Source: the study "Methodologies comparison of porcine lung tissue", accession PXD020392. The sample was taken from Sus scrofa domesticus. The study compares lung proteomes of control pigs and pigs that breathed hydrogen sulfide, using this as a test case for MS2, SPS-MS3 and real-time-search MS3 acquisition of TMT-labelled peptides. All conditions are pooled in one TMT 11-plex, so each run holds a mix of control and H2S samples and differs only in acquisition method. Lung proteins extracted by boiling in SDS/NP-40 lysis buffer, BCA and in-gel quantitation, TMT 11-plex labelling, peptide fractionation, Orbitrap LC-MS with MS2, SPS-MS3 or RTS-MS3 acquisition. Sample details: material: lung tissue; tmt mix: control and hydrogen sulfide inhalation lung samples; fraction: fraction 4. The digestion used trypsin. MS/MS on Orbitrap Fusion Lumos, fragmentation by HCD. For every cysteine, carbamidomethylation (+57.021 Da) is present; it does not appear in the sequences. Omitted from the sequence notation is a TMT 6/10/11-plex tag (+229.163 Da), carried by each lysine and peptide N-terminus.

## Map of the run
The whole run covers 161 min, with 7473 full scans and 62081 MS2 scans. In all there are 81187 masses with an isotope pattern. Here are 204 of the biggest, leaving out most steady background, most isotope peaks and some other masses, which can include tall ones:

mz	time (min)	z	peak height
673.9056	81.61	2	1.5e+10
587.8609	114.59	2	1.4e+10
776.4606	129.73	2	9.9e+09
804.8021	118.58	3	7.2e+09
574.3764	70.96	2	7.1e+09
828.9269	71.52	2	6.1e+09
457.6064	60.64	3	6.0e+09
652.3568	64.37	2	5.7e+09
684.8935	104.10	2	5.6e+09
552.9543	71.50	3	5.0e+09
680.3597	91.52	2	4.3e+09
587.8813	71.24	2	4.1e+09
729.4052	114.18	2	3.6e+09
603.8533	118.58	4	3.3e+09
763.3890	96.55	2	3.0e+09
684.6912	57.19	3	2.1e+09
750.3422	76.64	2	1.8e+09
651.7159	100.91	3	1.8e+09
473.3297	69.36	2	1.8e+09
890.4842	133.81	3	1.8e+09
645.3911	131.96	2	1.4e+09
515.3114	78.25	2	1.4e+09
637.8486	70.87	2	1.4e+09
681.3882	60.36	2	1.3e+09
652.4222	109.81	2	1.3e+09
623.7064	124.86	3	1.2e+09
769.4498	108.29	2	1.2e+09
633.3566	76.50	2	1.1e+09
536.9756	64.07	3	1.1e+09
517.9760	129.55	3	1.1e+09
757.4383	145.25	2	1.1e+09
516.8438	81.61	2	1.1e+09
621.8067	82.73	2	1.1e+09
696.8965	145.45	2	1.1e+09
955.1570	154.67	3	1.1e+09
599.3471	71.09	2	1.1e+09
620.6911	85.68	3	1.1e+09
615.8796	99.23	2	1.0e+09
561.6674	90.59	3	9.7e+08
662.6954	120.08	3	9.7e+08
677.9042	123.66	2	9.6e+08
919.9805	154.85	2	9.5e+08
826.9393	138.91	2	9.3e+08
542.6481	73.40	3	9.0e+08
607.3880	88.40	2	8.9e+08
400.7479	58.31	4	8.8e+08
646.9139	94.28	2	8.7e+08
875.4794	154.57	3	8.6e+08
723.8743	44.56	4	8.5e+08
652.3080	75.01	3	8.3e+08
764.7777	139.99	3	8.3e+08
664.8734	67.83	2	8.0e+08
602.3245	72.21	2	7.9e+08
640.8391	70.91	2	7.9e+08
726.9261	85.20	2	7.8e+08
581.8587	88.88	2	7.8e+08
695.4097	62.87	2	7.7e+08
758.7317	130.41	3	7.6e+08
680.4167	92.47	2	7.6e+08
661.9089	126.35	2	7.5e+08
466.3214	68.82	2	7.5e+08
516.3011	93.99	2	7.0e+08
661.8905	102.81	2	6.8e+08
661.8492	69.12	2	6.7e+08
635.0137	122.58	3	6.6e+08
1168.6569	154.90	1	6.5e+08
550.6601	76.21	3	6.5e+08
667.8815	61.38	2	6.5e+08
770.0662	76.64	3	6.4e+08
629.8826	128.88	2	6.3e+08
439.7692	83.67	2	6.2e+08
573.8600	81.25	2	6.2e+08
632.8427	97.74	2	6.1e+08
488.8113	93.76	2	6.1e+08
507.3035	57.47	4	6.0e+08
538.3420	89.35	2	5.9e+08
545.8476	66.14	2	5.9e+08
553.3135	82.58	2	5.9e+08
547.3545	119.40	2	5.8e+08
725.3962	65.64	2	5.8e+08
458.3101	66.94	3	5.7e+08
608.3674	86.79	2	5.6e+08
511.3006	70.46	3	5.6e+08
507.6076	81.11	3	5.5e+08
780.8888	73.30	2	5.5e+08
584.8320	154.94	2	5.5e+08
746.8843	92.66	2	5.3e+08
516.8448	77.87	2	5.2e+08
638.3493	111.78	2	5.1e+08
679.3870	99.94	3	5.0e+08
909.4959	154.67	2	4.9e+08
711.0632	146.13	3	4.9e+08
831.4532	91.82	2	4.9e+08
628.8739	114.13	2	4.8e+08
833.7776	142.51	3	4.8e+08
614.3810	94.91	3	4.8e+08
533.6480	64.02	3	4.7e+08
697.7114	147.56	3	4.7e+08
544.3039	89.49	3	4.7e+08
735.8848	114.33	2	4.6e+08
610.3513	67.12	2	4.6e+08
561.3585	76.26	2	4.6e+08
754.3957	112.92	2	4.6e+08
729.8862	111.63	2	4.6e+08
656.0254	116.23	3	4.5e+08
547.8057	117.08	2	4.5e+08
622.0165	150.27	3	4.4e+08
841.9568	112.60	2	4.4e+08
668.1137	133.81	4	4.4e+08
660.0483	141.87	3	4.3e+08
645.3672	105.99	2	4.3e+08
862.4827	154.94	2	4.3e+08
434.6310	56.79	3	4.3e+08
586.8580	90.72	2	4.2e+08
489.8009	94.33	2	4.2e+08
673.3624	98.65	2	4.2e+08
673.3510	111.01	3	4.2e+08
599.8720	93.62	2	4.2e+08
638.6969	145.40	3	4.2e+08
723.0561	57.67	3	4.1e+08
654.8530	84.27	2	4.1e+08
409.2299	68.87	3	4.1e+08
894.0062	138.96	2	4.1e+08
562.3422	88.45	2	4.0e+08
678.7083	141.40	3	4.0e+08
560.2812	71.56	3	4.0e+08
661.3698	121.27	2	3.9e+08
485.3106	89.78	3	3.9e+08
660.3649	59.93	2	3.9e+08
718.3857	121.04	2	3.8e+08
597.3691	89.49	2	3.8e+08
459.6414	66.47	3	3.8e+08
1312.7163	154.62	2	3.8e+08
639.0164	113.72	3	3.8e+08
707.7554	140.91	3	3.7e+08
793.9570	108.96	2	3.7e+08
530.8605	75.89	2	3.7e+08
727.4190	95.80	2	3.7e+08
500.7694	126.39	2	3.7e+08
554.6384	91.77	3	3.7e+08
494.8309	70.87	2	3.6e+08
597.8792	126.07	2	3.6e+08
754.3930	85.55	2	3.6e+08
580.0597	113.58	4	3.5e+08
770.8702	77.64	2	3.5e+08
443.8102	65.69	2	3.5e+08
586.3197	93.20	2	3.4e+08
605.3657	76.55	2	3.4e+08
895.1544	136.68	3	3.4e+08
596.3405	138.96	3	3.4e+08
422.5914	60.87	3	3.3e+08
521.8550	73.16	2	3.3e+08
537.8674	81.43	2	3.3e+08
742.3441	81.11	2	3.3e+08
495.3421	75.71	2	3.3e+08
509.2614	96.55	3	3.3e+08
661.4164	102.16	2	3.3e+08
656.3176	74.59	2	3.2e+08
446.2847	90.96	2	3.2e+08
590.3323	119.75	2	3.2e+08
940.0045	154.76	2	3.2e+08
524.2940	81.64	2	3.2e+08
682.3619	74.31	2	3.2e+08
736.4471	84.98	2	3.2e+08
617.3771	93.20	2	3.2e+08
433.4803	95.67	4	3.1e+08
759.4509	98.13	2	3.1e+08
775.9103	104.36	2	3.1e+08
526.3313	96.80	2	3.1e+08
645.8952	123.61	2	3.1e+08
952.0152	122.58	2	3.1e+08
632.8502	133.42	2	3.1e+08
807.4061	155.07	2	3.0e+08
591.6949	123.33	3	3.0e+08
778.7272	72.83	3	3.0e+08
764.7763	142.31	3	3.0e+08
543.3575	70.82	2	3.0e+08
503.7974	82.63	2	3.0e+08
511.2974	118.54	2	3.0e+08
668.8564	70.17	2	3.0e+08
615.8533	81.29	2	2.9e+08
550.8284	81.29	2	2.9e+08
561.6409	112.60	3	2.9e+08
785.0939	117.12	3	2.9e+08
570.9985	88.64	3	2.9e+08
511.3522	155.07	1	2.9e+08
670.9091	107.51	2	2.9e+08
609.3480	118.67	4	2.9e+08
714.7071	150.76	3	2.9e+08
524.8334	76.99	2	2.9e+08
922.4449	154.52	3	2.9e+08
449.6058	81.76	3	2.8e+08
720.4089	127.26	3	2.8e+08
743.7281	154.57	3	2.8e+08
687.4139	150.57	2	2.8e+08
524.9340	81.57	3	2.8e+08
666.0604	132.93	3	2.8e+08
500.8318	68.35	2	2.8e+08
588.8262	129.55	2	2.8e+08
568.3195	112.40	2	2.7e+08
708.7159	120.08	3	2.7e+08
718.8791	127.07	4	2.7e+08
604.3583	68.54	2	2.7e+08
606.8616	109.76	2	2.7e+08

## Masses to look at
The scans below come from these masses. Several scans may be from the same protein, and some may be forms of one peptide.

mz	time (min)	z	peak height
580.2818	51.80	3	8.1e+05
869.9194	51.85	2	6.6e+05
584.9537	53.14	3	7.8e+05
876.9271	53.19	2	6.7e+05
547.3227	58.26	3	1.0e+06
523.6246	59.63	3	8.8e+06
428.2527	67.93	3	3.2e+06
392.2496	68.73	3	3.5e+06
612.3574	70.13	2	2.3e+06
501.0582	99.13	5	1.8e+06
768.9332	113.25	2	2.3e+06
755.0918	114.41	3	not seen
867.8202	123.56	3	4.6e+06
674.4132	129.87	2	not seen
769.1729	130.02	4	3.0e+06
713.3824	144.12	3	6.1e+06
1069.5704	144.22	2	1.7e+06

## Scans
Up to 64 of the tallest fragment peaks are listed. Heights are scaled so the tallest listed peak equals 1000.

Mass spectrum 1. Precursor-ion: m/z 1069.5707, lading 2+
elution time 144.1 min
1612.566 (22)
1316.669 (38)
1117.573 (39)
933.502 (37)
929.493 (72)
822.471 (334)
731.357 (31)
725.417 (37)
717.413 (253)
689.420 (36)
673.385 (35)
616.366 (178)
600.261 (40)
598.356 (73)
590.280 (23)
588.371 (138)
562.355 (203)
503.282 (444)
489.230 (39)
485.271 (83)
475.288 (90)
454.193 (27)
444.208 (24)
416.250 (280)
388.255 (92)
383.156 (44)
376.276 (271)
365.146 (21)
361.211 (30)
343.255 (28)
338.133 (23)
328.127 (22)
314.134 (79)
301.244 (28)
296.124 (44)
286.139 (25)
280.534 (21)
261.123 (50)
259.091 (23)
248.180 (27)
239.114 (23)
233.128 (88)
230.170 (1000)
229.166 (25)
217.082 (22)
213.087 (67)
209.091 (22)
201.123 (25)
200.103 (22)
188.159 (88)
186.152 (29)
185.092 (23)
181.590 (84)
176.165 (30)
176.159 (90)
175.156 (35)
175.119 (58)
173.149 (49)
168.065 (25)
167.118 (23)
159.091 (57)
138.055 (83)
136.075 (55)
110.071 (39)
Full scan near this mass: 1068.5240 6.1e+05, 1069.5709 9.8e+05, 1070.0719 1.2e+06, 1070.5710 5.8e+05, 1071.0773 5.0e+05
Sequence: WSITPDTSAQPYWK
Chance of being right: 99%
Competing matches: -
Peak identities: 136.08: imm Y | 159.09: imm W | 185.09: PD-CO internal | 200.10: AQ internal | 201.12: SI internal | 213.09: PD internal | 217.08: DT internal | 230.17: intact tag | 233.13: PY-CO internal | 261.12: PY internal | 296.12: TPD-H2O internal | 314.13: TPD internal | 376.28: y1 | 388.26: a1 | 416.25: b1 | 475.29: a2 | 485.27: b2-H2O | 503.28: b2 | 562.36: y2 | 588.37: a3 | 598.36: b3-H2O | 600.26: PDTSAQ internal | 616.37: b3 | 689.42: a4 | 717.41: b4 | 725.42: y3 | 822.47: y4 | 929.49: b6 | 933.50: y5-NH3 | 1117.57: b8 | 1316.67: b10

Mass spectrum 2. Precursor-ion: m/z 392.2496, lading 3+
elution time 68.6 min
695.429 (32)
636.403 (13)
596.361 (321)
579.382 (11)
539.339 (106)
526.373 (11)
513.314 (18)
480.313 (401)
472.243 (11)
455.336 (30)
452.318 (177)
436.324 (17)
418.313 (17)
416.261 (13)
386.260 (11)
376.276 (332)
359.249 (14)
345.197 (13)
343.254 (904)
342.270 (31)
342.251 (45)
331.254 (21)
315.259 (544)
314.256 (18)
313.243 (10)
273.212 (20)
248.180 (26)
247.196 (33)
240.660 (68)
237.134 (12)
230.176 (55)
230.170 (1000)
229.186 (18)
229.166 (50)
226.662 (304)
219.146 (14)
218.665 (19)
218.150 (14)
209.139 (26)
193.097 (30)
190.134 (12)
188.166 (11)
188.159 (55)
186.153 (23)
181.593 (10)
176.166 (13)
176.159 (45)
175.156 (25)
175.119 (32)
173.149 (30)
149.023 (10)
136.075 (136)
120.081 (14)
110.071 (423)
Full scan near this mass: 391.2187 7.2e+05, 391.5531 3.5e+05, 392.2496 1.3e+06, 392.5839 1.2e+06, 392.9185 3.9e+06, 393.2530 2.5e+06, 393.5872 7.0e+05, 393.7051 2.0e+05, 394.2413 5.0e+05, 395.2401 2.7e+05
Sequence: not identified

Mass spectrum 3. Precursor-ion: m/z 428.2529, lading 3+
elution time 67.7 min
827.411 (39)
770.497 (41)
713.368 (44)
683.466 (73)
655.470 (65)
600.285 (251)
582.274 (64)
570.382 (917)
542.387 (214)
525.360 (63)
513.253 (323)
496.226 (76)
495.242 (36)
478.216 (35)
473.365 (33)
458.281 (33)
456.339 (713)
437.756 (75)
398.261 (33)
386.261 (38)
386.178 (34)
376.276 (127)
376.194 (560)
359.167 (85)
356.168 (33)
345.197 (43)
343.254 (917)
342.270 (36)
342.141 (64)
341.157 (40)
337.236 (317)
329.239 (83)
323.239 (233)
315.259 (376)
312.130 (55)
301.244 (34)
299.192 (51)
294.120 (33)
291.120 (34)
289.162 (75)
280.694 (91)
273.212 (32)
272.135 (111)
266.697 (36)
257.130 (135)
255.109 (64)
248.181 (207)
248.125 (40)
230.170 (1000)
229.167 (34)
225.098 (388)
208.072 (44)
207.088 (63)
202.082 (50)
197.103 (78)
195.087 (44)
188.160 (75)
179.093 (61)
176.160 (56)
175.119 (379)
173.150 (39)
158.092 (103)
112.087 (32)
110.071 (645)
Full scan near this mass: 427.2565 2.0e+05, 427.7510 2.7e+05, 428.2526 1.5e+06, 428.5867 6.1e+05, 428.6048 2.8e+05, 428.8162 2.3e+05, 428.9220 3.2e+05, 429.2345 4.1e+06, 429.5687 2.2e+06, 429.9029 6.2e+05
Sequence: LLNLSHSNR
Chance of being right: 99%
Competing matches: -
Peak identities: 110.07: imm H | 112.09: imm R-NH3 | 158.09: y1-NH3 | 175.12: y1 | 197.10: SH-CO internal | 202.08: SN internal | 207.09: SH-H2O internal | 225.10: SH internal | 230.17: intact tag | 248.13: y4-H2O²⁺ | 257.13: y4²⁺ | 272.14: y2-NH3 | 289.16: y2 | 294.12: SHS-H2O internal | 312.13: SHS internal | 315.26: a1 | 343.25: b1 | 359.17: y3-NH3 | 376.19: y3 | 456.34: b2 | 495.24: y4-H2O | 496.23: y4-NH3 | 513.25: y4 | 542.39: a3 | 570.38: b3 | 582.27: y5-H2O | 600.29: y5 | 655.47: a4 | 683.47: b4 | 713.37: y6 | 770.50: b5 | 827.41: y7

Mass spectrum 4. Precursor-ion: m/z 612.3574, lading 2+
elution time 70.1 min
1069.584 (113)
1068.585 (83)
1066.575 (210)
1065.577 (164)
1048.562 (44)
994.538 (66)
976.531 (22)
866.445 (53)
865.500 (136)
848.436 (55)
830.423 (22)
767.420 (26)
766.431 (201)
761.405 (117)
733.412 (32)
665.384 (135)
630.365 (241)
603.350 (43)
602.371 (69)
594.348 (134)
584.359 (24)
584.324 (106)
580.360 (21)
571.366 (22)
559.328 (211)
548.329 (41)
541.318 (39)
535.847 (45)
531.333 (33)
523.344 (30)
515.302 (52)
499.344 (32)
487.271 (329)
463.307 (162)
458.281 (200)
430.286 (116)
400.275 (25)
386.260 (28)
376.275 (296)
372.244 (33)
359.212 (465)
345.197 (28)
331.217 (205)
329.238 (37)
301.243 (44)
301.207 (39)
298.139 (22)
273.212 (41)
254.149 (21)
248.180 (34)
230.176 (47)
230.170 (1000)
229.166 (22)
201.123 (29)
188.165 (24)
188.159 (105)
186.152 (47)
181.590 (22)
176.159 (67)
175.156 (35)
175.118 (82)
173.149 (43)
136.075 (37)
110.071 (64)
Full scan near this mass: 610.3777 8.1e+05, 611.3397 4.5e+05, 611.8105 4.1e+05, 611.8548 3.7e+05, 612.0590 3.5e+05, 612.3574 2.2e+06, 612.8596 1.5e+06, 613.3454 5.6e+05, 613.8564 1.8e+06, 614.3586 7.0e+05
Sequence: EVTAMSK
Chance of being right: 99%
Competing matches: -
Peak identities: 201.12: VT internal | 230.17: intact tag | 331.22: a1 | 359.21: b1 | 376.28: y1 | 430.29: a2 | 458.28: b2 | 463.31: y2 | 531.33: a3 | 541.32: b3-H2O | 559.33: b3 | 594.35: y3 | 602.37: a4 | 603.35: prec-H2O²⁺ | 630.37: b4 | 665.38: y4 | 733.41: a5 | 761.41: b5 | 766.43: y5 | 830.42: b6-H2O | 848.44: b6 | 865.50: y6

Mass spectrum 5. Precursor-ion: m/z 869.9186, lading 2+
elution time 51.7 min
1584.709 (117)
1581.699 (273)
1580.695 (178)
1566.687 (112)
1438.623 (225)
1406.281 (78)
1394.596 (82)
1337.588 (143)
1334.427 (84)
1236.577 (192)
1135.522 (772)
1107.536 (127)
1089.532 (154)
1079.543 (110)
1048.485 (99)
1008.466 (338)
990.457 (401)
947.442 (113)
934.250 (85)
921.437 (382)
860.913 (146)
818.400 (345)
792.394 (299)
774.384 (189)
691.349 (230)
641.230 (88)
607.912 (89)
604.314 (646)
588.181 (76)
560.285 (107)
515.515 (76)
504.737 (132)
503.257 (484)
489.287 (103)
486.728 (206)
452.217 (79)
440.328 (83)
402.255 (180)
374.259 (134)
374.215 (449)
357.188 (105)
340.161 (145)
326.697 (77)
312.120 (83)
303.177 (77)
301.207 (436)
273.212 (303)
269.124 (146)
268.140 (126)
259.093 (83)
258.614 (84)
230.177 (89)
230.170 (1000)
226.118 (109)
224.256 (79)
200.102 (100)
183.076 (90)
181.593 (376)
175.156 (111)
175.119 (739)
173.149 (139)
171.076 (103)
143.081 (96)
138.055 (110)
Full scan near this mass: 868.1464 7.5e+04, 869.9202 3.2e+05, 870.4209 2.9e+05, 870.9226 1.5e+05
Sequence: ATSDSTESVEEAQR
Chance of being right: 99%
Competing matches: -
Peak identities: 175.12: y1 | 200.10: AQ internal | 230.17: intact tag | 259.09: EE internal | 273.21: a1 | 301.21: b1 | 303.18: y2 | 357.19: y3-NH3 | 374.22: y3 | 374.26: a2 | 402.26: b2 | 489.29: b3 | 503.26: y4 | 604.31: b4 | 691.35: b5 | 774.38: b6-H2O | 792.39: b6 | 818.40: y7 | 860.91: prec-H2O²⁺ | 921.44: b7 | 947.44: y8 | 990.46: b8-H2O | 1008.47: b8 | 1048.49: y9 | 1079.54: a9 | 1089.53: b9-H2O | 1107.54: b9 | 1135.52: y10 | 1236.58: b10 | 1337.59: y12 | 1438.62: y13

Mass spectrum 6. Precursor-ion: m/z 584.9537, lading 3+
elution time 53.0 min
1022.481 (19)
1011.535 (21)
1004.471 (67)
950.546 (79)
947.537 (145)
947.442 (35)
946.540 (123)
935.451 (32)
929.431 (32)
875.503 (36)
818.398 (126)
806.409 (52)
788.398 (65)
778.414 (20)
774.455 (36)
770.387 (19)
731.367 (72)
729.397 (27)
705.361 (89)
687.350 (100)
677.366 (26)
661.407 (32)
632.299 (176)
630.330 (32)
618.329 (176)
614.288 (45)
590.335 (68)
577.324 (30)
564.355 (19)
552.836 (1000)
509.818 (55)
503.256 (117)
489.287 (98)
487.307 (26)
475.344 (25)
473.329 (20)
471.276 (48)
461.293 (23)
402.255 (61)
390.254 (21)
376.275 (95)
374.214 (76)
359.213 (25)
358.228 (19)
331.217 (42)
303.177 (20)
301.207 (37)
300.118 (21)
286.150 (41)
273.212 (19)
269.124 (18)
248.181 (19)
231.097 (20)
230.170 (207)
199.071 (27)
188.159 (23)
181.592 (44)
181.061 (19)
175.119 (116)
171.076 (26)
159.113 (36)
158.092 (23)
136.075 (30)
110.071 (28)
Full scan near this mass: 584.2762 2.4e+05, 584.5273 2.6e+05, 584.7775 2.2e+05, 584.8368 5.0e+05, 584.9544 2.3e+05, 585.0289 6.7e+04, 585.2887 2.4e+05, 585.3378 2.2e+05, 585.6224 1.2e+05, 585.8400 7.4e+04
Sequence: ATSESTESVEEAQR
Chance of being right: 99%
Competing matches: -
Peak identities: 158.09: y1-NH3 | 175.12: y1 | 230.17: intact tag | 231.10: TE internal | 273.21: a1 | 286.15: y2-NH3 | 301.21: b1 | 303.18: y2 | 374.21: y3 | 402.26: b2 | 461.29: a3 | 471.28: b3-H2O | 489.29: b3 | 503.26: y4 | 590.34: a4 | 614.29: y5-H2O | 618.33: b4 | 632.30: y5 | 677.37: a5 | 687.35: b5-H2O | 705.36: b5 | 731.37: y6 | 778.41: a6 | 788.40: b6-H2O | 806.41: b6 | 818.40: y7 | 929.43: y8-H2O | 935.45: b7 | 947.44: y8 | 1004.47: b8-H2O | 1022.48: b8

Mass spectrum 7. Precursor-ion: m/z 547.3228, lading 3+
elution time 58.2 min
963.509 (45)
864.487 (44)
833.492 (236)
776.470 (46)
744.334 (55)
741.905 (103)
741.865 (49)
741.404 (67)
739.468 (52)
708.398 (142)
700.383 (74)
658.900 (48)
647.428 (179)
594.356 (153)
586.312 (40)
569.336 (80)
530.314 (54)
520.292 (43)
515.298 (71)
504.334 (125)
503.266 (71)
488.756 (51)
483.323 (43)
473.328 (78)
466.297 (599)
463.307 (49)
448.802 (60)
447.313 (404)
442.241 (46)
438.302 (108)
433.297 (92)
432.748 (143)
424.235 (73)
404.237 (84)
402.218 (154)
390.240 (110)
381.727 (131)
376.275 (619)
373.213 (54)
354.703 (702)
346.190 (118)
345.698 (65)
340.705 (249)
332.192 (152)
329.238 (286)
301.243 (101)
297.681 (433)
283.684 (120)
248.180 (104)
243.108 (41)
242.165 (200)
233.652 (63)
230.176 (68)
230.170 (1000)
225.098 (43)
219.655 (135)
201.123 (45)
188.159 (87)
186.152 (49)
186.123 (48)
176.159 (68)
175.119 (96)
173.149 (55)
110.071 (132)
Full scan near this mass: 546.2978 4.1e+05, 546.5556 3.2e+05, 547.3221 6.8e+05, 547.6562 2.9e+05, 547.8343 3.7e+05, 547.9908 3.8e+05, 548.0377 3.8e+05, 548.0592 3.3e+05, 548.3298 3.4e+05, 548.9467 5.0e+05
Sequence: VHQNVGEVTAK
Chance of being right: 99%
Competing matches: -
Peak identities: 110.07: imm H | 201.12: VT internal | 230.17: intact tag | 233.65: b2²⁺ | 243.11: QN internal | 297.68: b3²⁺ | 301.24: a1 | 329.24: b1 | 345.70: b4-H2O²⁺ | 346.19: b4-NH3²⁺ | 354.70: b4²⁺ | 376.28: y1 | 404.24: b5²⁺ | 424.24: b6-NH3²⁺ | 432.75: b6²⁺ | 438.30: a2 | 447.31: y2 | 466.30: b2 | 488.76: b7-NH3²⁺ | 594.36: b3 | 647.43: y4 | 708.40: b4 | 776.47: y5 | 833.49: y6 | 864.49: b6

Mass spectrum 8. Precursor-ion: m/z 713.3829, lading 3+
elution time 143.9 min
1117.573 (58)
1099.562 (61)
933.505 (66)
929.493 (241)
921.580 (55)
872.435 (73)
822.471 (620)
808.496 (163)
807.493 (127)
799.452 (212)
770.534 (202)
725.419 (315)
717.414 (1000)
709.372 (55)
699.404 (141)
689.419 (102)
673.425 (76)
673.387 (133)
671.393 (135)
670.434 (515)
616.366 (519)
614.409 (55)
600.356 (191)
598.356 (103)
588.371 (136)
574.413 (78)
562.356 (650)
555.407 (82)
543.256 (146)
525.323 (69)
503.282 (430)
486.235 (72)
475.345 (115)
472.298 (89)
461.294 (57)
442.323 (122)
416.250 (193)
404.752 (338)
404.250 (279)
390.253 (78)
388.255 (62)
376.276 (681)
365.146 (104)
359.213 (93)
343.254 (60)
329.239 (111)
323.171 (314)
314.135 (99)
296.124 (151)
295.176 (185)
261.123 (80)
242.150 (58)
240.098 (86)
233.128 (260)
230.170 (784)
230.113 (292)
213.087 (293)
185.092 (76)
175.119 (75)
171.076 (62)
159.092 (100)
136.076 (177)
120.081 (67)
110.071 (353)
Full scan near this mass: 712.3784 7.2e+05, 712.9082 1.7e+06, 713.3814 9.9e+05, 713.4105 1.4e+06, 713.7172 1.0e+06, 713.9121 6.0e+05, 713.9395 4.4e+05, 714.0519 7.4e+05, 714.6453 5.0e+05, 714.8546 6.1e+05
The same neutral mass as scan 1, at another charge and at about the same time. Recurring here: scan 1's b3, b4, b6, b8, y1, y2, y3 and y4.
Sequence: WSITPDTSAQPYWK
Chance of being right: 99%
Competing matches: -
Peak identities: 136.08: imm Y | 159.09: imm W | 185.09: PD-CO internal | 213.09: PD internal | 230.17: intact tag | 233.13: PY-CO internal | 261.12: PY internal | 296.12: TPD-H2O internal | 314.14: TPD internal | 376.28: y1 | 388.26: a1 | 416.25: b1 | 503.28: b2 | 562.36: y2 | 588.37: a3 | 598.36: b3-H2O | 616.37: b3 | 689.42: a4 | 699.40: b4-H2O | 717.41: b4 | 725.42: y3 | 822.47: y4 | 929.49: b6 | 933.51: y5-NH3 | 1099.56: b8-H2O | 1117.57: b8

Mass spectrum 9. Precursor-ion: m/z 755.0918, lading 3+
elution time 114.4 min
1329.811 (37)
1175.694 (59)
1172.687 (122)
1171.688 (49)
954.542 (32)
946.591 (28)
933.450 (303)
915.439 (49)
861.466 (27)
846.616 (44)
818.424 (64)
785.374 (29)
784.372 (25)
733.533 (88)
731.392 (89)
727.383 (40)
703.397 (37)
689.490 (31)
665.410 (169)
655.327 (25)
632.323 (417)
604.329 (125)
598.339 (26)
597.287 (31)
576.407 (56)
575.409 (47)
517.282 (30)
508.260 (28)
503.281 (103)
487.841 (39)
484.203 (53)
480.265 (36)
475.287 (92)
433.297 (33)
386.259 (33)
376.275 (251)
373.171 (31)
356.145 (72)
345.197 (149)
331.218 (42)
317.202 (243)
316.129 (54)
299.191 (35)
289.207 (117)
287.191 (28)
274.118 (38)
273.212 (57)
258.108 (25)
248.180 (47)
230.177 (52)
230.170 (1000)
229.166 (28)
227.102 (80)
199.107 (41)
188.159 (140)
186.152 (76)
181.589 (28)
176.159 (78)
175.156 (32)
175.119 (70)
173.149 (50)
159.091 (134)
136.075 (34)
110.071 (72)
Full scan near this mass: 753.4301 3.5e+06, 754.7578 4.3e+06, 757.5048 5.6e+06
Sequence: SWEVSDPEEQLKK isolated at M+1
Chance of being right: 99%
Competing matches: -
Peak identities: 159.09: imm W | 199.11: PE-CO internal | 227.10: PE internal | 230.17: intact tag | 258.11: EQ internal | 289.21: a1 | 316.13: WE internal | 317.20: b1 | 356.15: PEE internal | 376.28: y1 | 475.29: a2 | 484.20: PEEQ internal | 487.84: y4²⁺ | 503.28: b2 | 597.29: PEEQL internal | 604.33: a3 | 632.32: b3 | 665.41: y7²⁺ | 703.40: a4 | 731.39: b4 | 733.53: y2 | 818.42: b5 | 846.62: y3 | 915.44: b6-H2O | 933.45: b6 | 954.54: PEEQLK internal | 1329.81: y7

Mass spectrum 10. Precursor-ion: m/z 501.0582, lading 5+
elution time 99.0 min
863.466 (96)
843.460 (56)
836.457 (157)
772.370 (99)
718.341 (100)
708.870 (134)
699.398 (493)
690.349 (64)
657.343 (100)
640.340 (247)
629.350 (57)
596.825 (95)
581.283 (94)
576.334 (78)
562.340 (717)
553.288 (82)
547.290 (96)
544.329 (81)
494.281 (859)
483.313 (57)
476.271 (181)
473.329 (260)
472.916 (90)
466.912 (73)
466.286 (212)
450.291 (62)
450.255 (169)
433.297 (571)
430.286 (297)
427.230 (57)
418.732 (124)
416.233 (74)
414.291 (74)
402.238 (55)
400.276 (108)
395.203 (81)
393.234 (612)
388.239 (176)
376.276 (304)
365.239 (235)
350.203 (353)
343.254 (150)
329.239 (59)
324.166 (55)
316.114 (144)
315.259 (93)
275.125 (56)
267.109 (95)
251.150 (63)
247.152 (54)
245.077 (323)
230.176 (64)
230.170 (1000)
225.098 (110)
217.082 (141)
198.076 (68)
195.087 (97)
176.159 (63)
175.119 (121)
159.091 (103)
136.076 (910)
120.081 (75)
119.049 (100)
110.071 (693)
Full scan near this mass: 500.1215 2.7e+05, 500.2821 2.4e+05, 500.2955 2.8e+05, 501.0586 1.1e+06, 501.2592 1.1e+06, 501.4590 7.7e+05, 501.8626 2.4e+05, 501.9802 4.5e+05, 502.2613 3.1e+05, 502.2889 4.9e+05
Sequence: YTYDEAIHSVAWHHEGK
Chance of being right: 99%
Competing matches: -
Peak identities: 110.07: imm H | 136.08: imm Y | 159.09: imm W | 217.08: DE-CO internal | 225.10: HS internal | 230.17: intact tag | 245.08: DE internal | 251.15: IH internal | 267.11: HE internal | 275.13: HH internal | 316.11: DEA internal | 324.17: HSV internal | 350.20: y4²⁺ | 365.24: a1 | 376.28: y1 | 393.23: b1 | 395.20: HSVA internal | 418.73: y5²⁺ | 427.23: y9³⁺ | 433.30: y2 | 466.29: a2 | 472.92: y10³⁺ | 476.27: b2-H2O | 494.28: b2 | 544.33: y3-H2O | 547.29: y7²⁺ | 562.34: y3 | 596.83: y8²⁺ | 629.35: a3 | 640.34: y9²⁺ | 657.34: b3 | 699.40: y4 | 708.87: y10²⁺ | 772.37: b4 | 836.46: y5

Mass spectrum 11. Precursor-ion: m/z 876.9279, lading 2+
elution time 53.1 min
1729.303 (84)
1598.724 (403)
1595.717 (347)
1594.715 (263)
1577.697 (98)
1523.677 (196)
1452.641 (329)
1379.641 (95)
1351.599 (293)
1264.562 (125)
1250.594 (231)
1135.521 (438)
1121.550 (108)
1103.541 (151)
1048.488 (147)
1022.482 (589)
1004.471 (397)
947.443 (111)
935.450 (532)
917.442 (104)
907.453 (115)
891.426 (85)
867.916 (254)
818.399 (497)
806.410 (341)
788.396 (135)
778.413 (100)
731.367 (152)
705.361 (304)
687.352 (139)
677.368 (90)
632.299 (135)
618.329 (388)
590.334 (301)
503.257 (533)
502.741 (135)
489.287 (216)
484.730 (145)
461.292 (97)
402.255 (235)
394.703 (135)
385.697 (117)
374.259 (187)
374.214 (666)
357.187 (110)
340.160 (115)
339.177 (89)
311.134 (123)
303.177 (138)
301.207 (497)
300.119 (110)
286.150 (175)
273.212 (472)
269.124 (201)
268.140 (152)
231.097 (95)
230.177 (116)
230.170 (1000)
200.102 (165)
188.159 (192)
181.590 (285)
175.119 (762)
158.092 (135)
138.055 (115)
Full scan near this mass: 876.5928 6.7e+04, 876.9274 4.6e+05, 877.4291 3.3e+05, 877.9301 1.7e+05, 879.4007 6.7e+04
Same neutral mass as scan 6, at another charge and at about the same time. The peaks in common include that scan's y1, y2, y3, y4, y5, y6, y7 and y8.
Sequence: ATSESTESVEEAQR
Chance of being right: 99%
Competing matches: -
Peak identities: 158.09: y1-NH3 | 175.12: y1 | 200.10: AQ internal | 230.17: intact tag | 231.10: TE internal | 273.21: a1 | 286.15: y2-NH3 | 301.21: b1 | 303.18: y2 | 357.19: y3-NH3 | 374.21: y3 | 374.26: a2 | 402.26: b2 | 461.29: a3 | 489.29: b3 | 503.26: y4 | 590.33: a4 | 618.33: b4 | 632.30: y5 | 677.37: a5 | 687.35: b5-H2O | 705.36: b5 | 731.37: y6 | 778.41: a6 | 788.40: b6-H2O | 806.41: b6 | 818.40: y7 | 867.92: prec-H2O²⁺ | 907.45: a7 | 917.44: b7-H2O | 935.45: b7 | 947.44: y8 | 1004.47: b8-H2O | 1022.48: b8 | 1048.49: y9 | 1103.54: b9-H2O | 1121.55: b9 | 1135.52: y10 | 1250.59: b10 | 1264.56: y11 | 1351.60: y12 | 1379.64: b11 | 1452.64: y13

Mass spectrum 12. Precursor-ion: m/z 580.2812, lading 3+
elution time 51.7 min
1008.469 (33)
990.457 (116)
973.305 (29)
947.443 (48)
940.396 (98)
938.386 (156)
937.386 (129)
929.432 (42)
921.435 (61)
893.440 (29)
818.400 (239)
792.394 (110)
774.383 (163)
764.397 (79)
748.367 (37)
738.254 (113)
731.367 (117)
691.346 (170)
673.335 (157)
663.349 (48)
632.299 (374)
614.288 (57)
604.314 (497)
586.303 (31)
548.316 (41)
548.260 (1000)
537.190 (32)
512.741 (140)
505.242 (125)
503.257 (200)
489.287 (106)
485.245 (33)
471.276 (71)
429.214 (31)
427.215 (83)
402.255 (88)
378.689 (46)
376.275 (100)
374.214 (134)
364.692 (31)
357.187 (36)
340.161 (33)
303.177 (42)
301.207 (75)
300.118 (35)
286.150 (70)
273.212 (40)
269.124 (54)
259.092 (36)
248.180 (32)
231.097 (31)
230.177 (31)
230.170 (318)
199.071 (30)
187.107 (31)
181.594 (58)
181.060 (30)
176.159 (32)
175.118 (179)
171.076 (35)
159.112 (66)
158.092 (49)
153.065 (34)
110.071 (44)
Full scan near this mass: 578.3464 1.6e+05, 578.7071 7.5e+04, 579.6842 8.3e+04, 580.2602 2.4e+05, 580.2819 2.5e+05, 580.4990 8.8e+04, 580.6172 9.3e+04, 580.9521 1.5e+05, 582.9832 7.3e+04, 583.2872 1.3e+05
The same neutral mass as scan 5, at another charge and at about the same time. Recurring here: that scan's b7, b8, y1, y2, y3, y4, y7 and y8.
Sequence: ATSDSTESVEEAQR
Chance of being right: 99%
Competing matches: -
Peak identities: 158.09: y1-NH3 | 159.11: SV-CO internal | 175.12: y1 | 187.11: SV internal | 230.17: intact tag | 231.10: TE internal | 259.09: EE internal | 273.21: a1 | 286.15: y2-NH3 | 301.21: b1 | 303.18: y2 | 357.19: y3-NH3 | 374.21: y3 | 402.26: b2 | 471.28: b3-H2O | 485.25: y4-H2O | 489.29: b3 | 503.26: y4 | 586.30: b4-H2O | 604.31: b4 | 614.29: y5-H2O | 632.30: y5 | 663.35: a5 | 673.34: b5-H2O | 691.35: b5 | 731.37: y6 | 764.40: a6 | 774.38: b6-H2O | 792.39: b6 | 818.40: y7 | 893.44: a7 | 921.44: b7 | 929.43: y8-H2O | 947.44: y8 | 990.46: b8-H2O | 1008.47: b8

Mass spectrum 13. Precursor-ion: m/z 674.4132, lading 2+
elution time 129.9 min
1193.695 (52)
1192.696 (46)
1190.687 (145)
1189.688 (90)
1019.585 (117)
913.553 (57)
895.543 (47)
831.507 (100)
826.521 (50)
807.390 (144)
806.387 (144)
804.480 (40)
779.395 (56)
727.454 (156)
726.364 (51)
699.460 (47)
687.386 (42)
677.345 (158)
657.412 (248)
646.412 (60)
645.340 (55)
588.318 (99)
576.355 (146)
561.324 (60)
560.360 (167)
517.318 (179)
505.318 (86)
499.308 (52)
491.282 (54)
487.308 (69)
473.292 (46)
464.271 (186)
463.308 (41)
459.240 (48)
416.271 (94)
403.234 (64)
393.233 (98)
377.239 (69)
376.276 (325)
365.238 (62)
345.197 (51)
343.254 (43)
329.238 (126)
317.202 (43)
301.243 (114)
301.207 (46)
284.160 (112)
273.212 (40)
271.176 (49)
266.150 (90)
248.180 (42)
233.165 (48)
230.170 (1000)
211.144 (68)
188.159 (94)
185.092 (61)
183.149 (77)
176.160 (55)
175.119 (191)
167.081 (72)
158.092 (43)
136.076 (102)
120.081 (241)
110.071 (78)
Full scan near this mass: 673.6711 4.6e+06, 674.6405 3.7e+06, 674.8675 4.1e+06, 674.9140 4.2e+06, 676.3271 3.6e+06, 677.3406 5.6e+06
Sequence: VSTPIVSFIR
Chance of being right: 99%
Competing matches: -
Peak identities: 120.08: imm F | 158.09: y1-NH3 | 175.12: y1 | 230.17: intact tag | 271.18: y2-NH3 | 301.24: a1 | 329.24: b1 | 416.27: b2 | 499.31: b3-H2O | 517.32: b3 | 699.46: a5 | 727.45: b5 | 826.52: b6 | 831.51: y7 | 895.54: b7-H2O | 913.55: b7 | 1019.59: y9

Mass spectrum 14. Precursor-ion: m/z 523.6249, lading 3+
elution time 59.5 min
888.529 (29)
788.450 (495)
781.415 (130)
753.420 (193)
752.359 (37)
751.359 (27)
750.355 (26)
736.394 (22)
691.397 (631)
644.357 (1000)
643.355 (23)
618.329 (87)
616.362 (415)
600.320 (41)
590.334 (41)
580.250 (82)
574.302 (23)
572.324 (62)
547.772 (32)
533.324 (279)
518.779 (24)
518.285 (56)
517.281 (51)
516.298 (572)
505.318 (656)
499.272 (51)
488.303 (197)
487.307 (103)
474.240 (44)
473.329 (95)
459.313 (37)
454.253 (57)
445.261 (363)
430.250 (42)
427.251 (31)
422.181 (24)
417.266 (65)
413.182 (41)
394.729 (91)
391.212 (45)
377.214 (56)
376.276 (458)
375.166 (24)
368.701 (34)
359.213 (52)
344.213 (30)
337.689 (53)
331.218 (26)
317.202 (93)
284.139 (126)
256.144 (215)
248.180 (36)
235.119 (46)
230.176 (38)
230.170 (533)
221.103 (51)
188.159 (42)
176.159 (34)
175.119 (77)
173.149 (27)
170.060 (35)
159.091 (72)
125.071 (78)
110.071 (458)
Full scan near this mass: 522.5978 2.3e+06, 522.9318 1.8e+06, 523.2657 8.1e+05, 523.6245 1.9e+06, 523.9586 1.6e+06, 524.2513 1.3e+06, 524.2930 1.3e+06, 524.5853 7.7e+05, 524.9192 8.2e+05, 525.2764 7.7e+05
Sequence: SQAQHPWEK
Chance of being right: 99%
Competing matches: -
Peak identities: 110.07: imm H | 159.09: imm W | 230.17: intact tag | 235.12: HP internal | 256.14: PW-CO internal | 284.14: PW internal | 317.20: b1 | 337.69: y3-NH3²⁺ | 376.28: y1 | 391.21: b5²⁺ | 394.73: y4²⁺ | 413.18: PWE internal | 417.27: a2 | 427.25: b2-H2O | 445.26: b2 | 454.25: y5-H2O²⁺ | 487.31: y2-H2O | 488.30: a3 | 499.27: b3-NH3 | 505.32: y2 | 516.30: b3 | 518.29: y6-H2O²⁺ | 518.78: y6-NH3²⁺ | 616.36: a4 | 644.36: b4 | 691.40: y3 | 753.42: a5 | 781.42: b5 | 788.45: y4

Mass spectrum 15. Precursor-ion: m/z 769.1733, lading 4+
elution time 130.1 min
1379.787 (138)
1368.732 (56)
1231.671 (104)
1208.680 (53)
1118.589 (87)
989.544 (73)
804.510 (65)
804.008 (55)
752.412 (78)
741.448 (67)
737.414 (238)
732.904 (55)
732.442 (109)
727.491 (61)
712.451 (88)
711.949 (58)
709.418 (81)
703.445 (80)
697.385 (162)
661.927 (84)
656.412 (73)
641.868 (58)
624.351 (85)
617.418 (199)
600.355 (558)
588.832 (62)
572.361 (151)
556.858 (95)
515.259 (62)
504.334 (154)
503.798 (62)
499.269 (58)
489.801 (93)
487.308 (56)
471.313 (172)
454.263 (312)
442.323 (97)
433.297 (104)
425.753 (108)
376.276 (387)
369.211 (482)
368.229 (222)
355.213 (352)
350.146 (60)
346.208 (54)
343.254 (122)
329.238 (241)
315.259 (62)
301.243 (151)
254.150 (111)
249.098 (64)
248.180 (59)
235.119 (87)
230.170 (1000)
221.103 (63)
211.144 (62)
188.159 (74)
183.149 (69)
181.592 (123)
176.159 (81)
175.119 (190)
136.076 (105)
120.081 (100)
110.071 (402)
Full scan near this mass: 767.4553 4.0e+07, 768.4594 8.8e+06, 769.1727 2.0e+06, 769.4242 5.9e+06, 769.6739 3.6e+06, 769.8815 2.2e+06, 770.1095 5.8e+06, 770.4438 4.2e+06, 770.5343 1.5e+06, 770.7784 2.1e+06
Sequence: LQEHLGVTSAQALQHLEEQDLQK
Chance of being right: 99%
Competing matches: -
Peak identities: 110.07: imm H | 230.17: intact tag | 315.26: a1 | 343.25: b1 | 369.21: b4²⁺ | 376.28: y1 | 425.75: b5²⁺ | 454.26: b6²⁺ | 471.31: b2 | 487.31: y2-NH3 | 503.80: b7²⁺ | 504.33: y2 | 572.36: a3 | 588.83: b9-H2O²⁺ | 600.36: b3 | 617.42: y3 | 624.35: b10-H2O²⁺ | 697.39: b11²⁺ | 709.42: a4 | 732.44: y4 | 732.90: b12²⁺ | 737.41: b4 | 989.54: y6 | 1118.59: y7 | 1231.67: y8 | 1368.73: y9

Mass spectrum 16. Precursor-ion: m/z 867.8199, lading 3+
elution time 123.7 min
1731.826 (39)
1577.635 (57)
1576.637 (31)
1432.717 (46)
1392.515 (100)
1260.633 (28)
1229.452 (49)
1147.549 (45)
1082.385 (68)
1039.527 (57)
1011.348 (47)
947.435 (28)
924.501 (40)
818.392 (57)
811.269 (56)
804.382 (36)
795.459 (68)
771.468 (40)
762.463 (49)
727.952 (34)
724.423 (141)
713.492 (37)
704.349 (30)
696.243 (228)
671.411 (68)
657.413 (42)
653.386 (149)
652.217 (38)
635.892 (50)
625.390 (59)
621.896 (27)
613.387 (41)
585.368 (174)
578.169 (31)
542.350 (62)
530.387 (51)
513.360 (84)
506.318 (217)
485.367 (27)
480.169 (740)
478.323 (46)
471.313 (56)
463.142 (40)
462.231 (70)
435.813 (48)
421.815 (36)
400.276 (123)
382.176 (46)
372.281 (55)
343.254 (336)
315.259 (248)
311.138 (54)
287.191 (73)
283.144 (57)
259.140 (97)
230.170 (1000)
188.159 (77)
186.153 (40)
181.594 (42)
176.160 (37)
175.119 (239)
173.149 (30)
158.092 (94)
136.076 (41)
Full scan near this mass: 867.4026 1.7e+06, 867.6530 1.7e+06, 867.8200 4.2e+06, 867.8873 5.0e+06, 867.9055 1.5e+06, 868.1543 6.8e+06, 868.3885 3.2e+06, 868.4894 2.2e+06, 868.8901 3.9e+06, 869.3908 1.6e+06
Sequence: GLLKPSDTALSLENCAQVAR
Chance of being right: 99%
Competing matches: -
Peak identities: 158.09: y1-NH3 | 175.12: y1 | 230.17: intact tag | 287.19: b1 | 372.28: a2 | 400.28: b2 | 435.81: b4²⁺ | 485.37: a3 | 513.36: b3 | 542.35: KPS internal | 585.37: b7²⁺ | 635.89: b8²⁺ | 671.41: b9²⁺ | 704.35: y6 | 727.95: b10²⁺ | 762.46: b11-H2O²⁺ | 771.47: b11²⁺ | 818.39: y7 | 947.44: y8 | 1147.55: y10 | 1260.63: y11 | 1432.72: y13 | 1731.83: y16

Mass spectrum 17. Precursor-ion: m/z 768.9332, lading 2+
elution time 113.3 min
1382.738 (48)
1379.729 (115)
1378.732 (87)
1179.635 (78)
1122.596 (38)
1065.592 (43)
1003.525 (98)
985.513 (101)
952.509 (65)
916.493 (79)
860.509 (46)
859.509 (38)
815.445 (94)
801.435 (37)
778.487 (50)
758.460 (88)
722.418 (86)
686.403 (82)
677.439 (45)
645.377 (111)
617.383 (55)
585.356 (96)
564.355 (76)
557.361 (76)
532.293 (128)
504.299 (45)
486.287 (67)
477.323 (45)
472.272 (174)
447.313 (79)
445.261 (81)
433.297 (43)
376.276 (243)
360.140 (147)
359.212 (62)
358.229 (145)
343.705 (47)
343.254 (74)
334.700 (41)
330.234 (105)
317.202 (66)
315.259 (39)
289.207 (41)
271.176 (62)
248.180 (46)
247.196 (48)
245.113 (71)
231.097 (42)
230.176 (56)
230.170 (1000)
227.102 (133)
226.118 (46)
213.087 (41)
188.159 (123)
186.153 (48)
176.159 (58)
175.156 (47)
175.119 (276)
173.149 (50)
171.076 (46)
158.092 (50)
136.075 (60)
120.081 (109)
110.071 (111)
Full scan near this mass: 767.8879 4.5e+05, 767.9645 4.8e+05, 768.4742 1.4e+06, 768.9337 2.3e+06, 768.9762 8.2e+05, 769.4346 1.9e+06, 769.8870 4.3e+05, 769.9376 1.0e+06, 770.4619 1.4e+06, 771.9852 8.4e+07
Sequence: QNITETSFVLR
Chance of being right: 99%
Competing matches: -
Peak identities: 120.08: imm F | 158.09: y1-NH3 | 175.12: y1 | 230.17: intact tag | 271.18: y2-NH3 | 330.23: a1 | 358.23: b1 | 472.27: b2 | 557.36: a3 | 585.36: b3 | 686.40: b4 | 722.42: y6 | 815.45: b5 | 916.49: b6 | 952.51: y8 | 985.51: b7-H2O | 1003.53: b7 | 1065.59: y9 | 1179.64: y10

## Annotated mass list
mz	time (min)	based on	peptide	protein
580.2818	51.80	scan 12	ATSDSTESVEEAQR	VLIG-type G domain-containing protein (A0A8D0REV7)
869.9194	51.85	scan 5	ATSDSTESVEEAQR	VLIG-type G domain-containing protein (A0A8D0REV7)
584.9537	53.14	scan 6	ATSESTESVEEAQR	a variant or close relative of VLIG-type G domain-containing protein (A0A8D0REV7)
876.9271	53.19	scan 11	ATSESTESVEEAQR	a variant or close relative of VLIG-type G domain-containing protein (A0A8D0REV7)
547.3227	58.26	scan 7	VHQNVGEVTAK	VLIG-type G domain-containing protein (A0A8D0REV7)
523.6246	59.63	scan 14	SQAQHPWEK	VLIG-type G domain-containing protein (A0A8D0REV7)
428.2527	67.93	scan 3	LLNLSHSNR	VLIG-type G domain-containing protein (A0A8D0REV7)
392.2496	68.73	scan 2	no label	-
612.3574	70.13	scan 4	EVTAMSK	VLIG-type G domain-containing protein (A0A8D0REV7)
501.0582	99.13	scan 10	YTYDEAIHSVAWHHEGK	STXBP5
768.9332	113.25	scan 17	QNITETSFVLR	STXBP5
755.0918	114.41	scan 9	SWEVSDPEEQLKK isolated at M+1	VLIG-type G domain-containing protein (A0A8D0REV7)
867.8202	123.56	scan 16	GLLKPSDTALSLENCAQVAR	VLIG-type G domain-containing protein (A0A8D0REV7)
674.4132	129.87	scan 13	VSTPIVSFIR	VLIG-type G domain-containing protein (A0A8D0REV7)
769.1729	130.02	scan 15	LQEHLGVTSAQALQHLEEQDLQK	VLIG-type G domain-containing protein (A0A8D0REV7)
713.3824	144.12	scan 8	WSITPDTSAQPYWK	VLIG-type G domain-containing protein (A0A8D0REV7)
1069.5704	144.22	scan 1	WSITPDTSAQPYWK	VLIG-type G domain-containing protein (A0A8D0REV7)

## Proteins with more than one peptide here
- Scans 1, 3, 4, 5, 6, 7, 8, 9, 11, 12, 13, 14, 15 and 16: 11 peptides of VLIG-type G domain-containing protein (LOC110255360, A0A8D0REV7) or of its close relatives.
- Scans 10 and 17: 2 peptides of Syntaxin-binding protein 5 (STXBP5, A0A0B8RZ30). These scans cover residues 234-250 and 937-947 of its 1151 residues.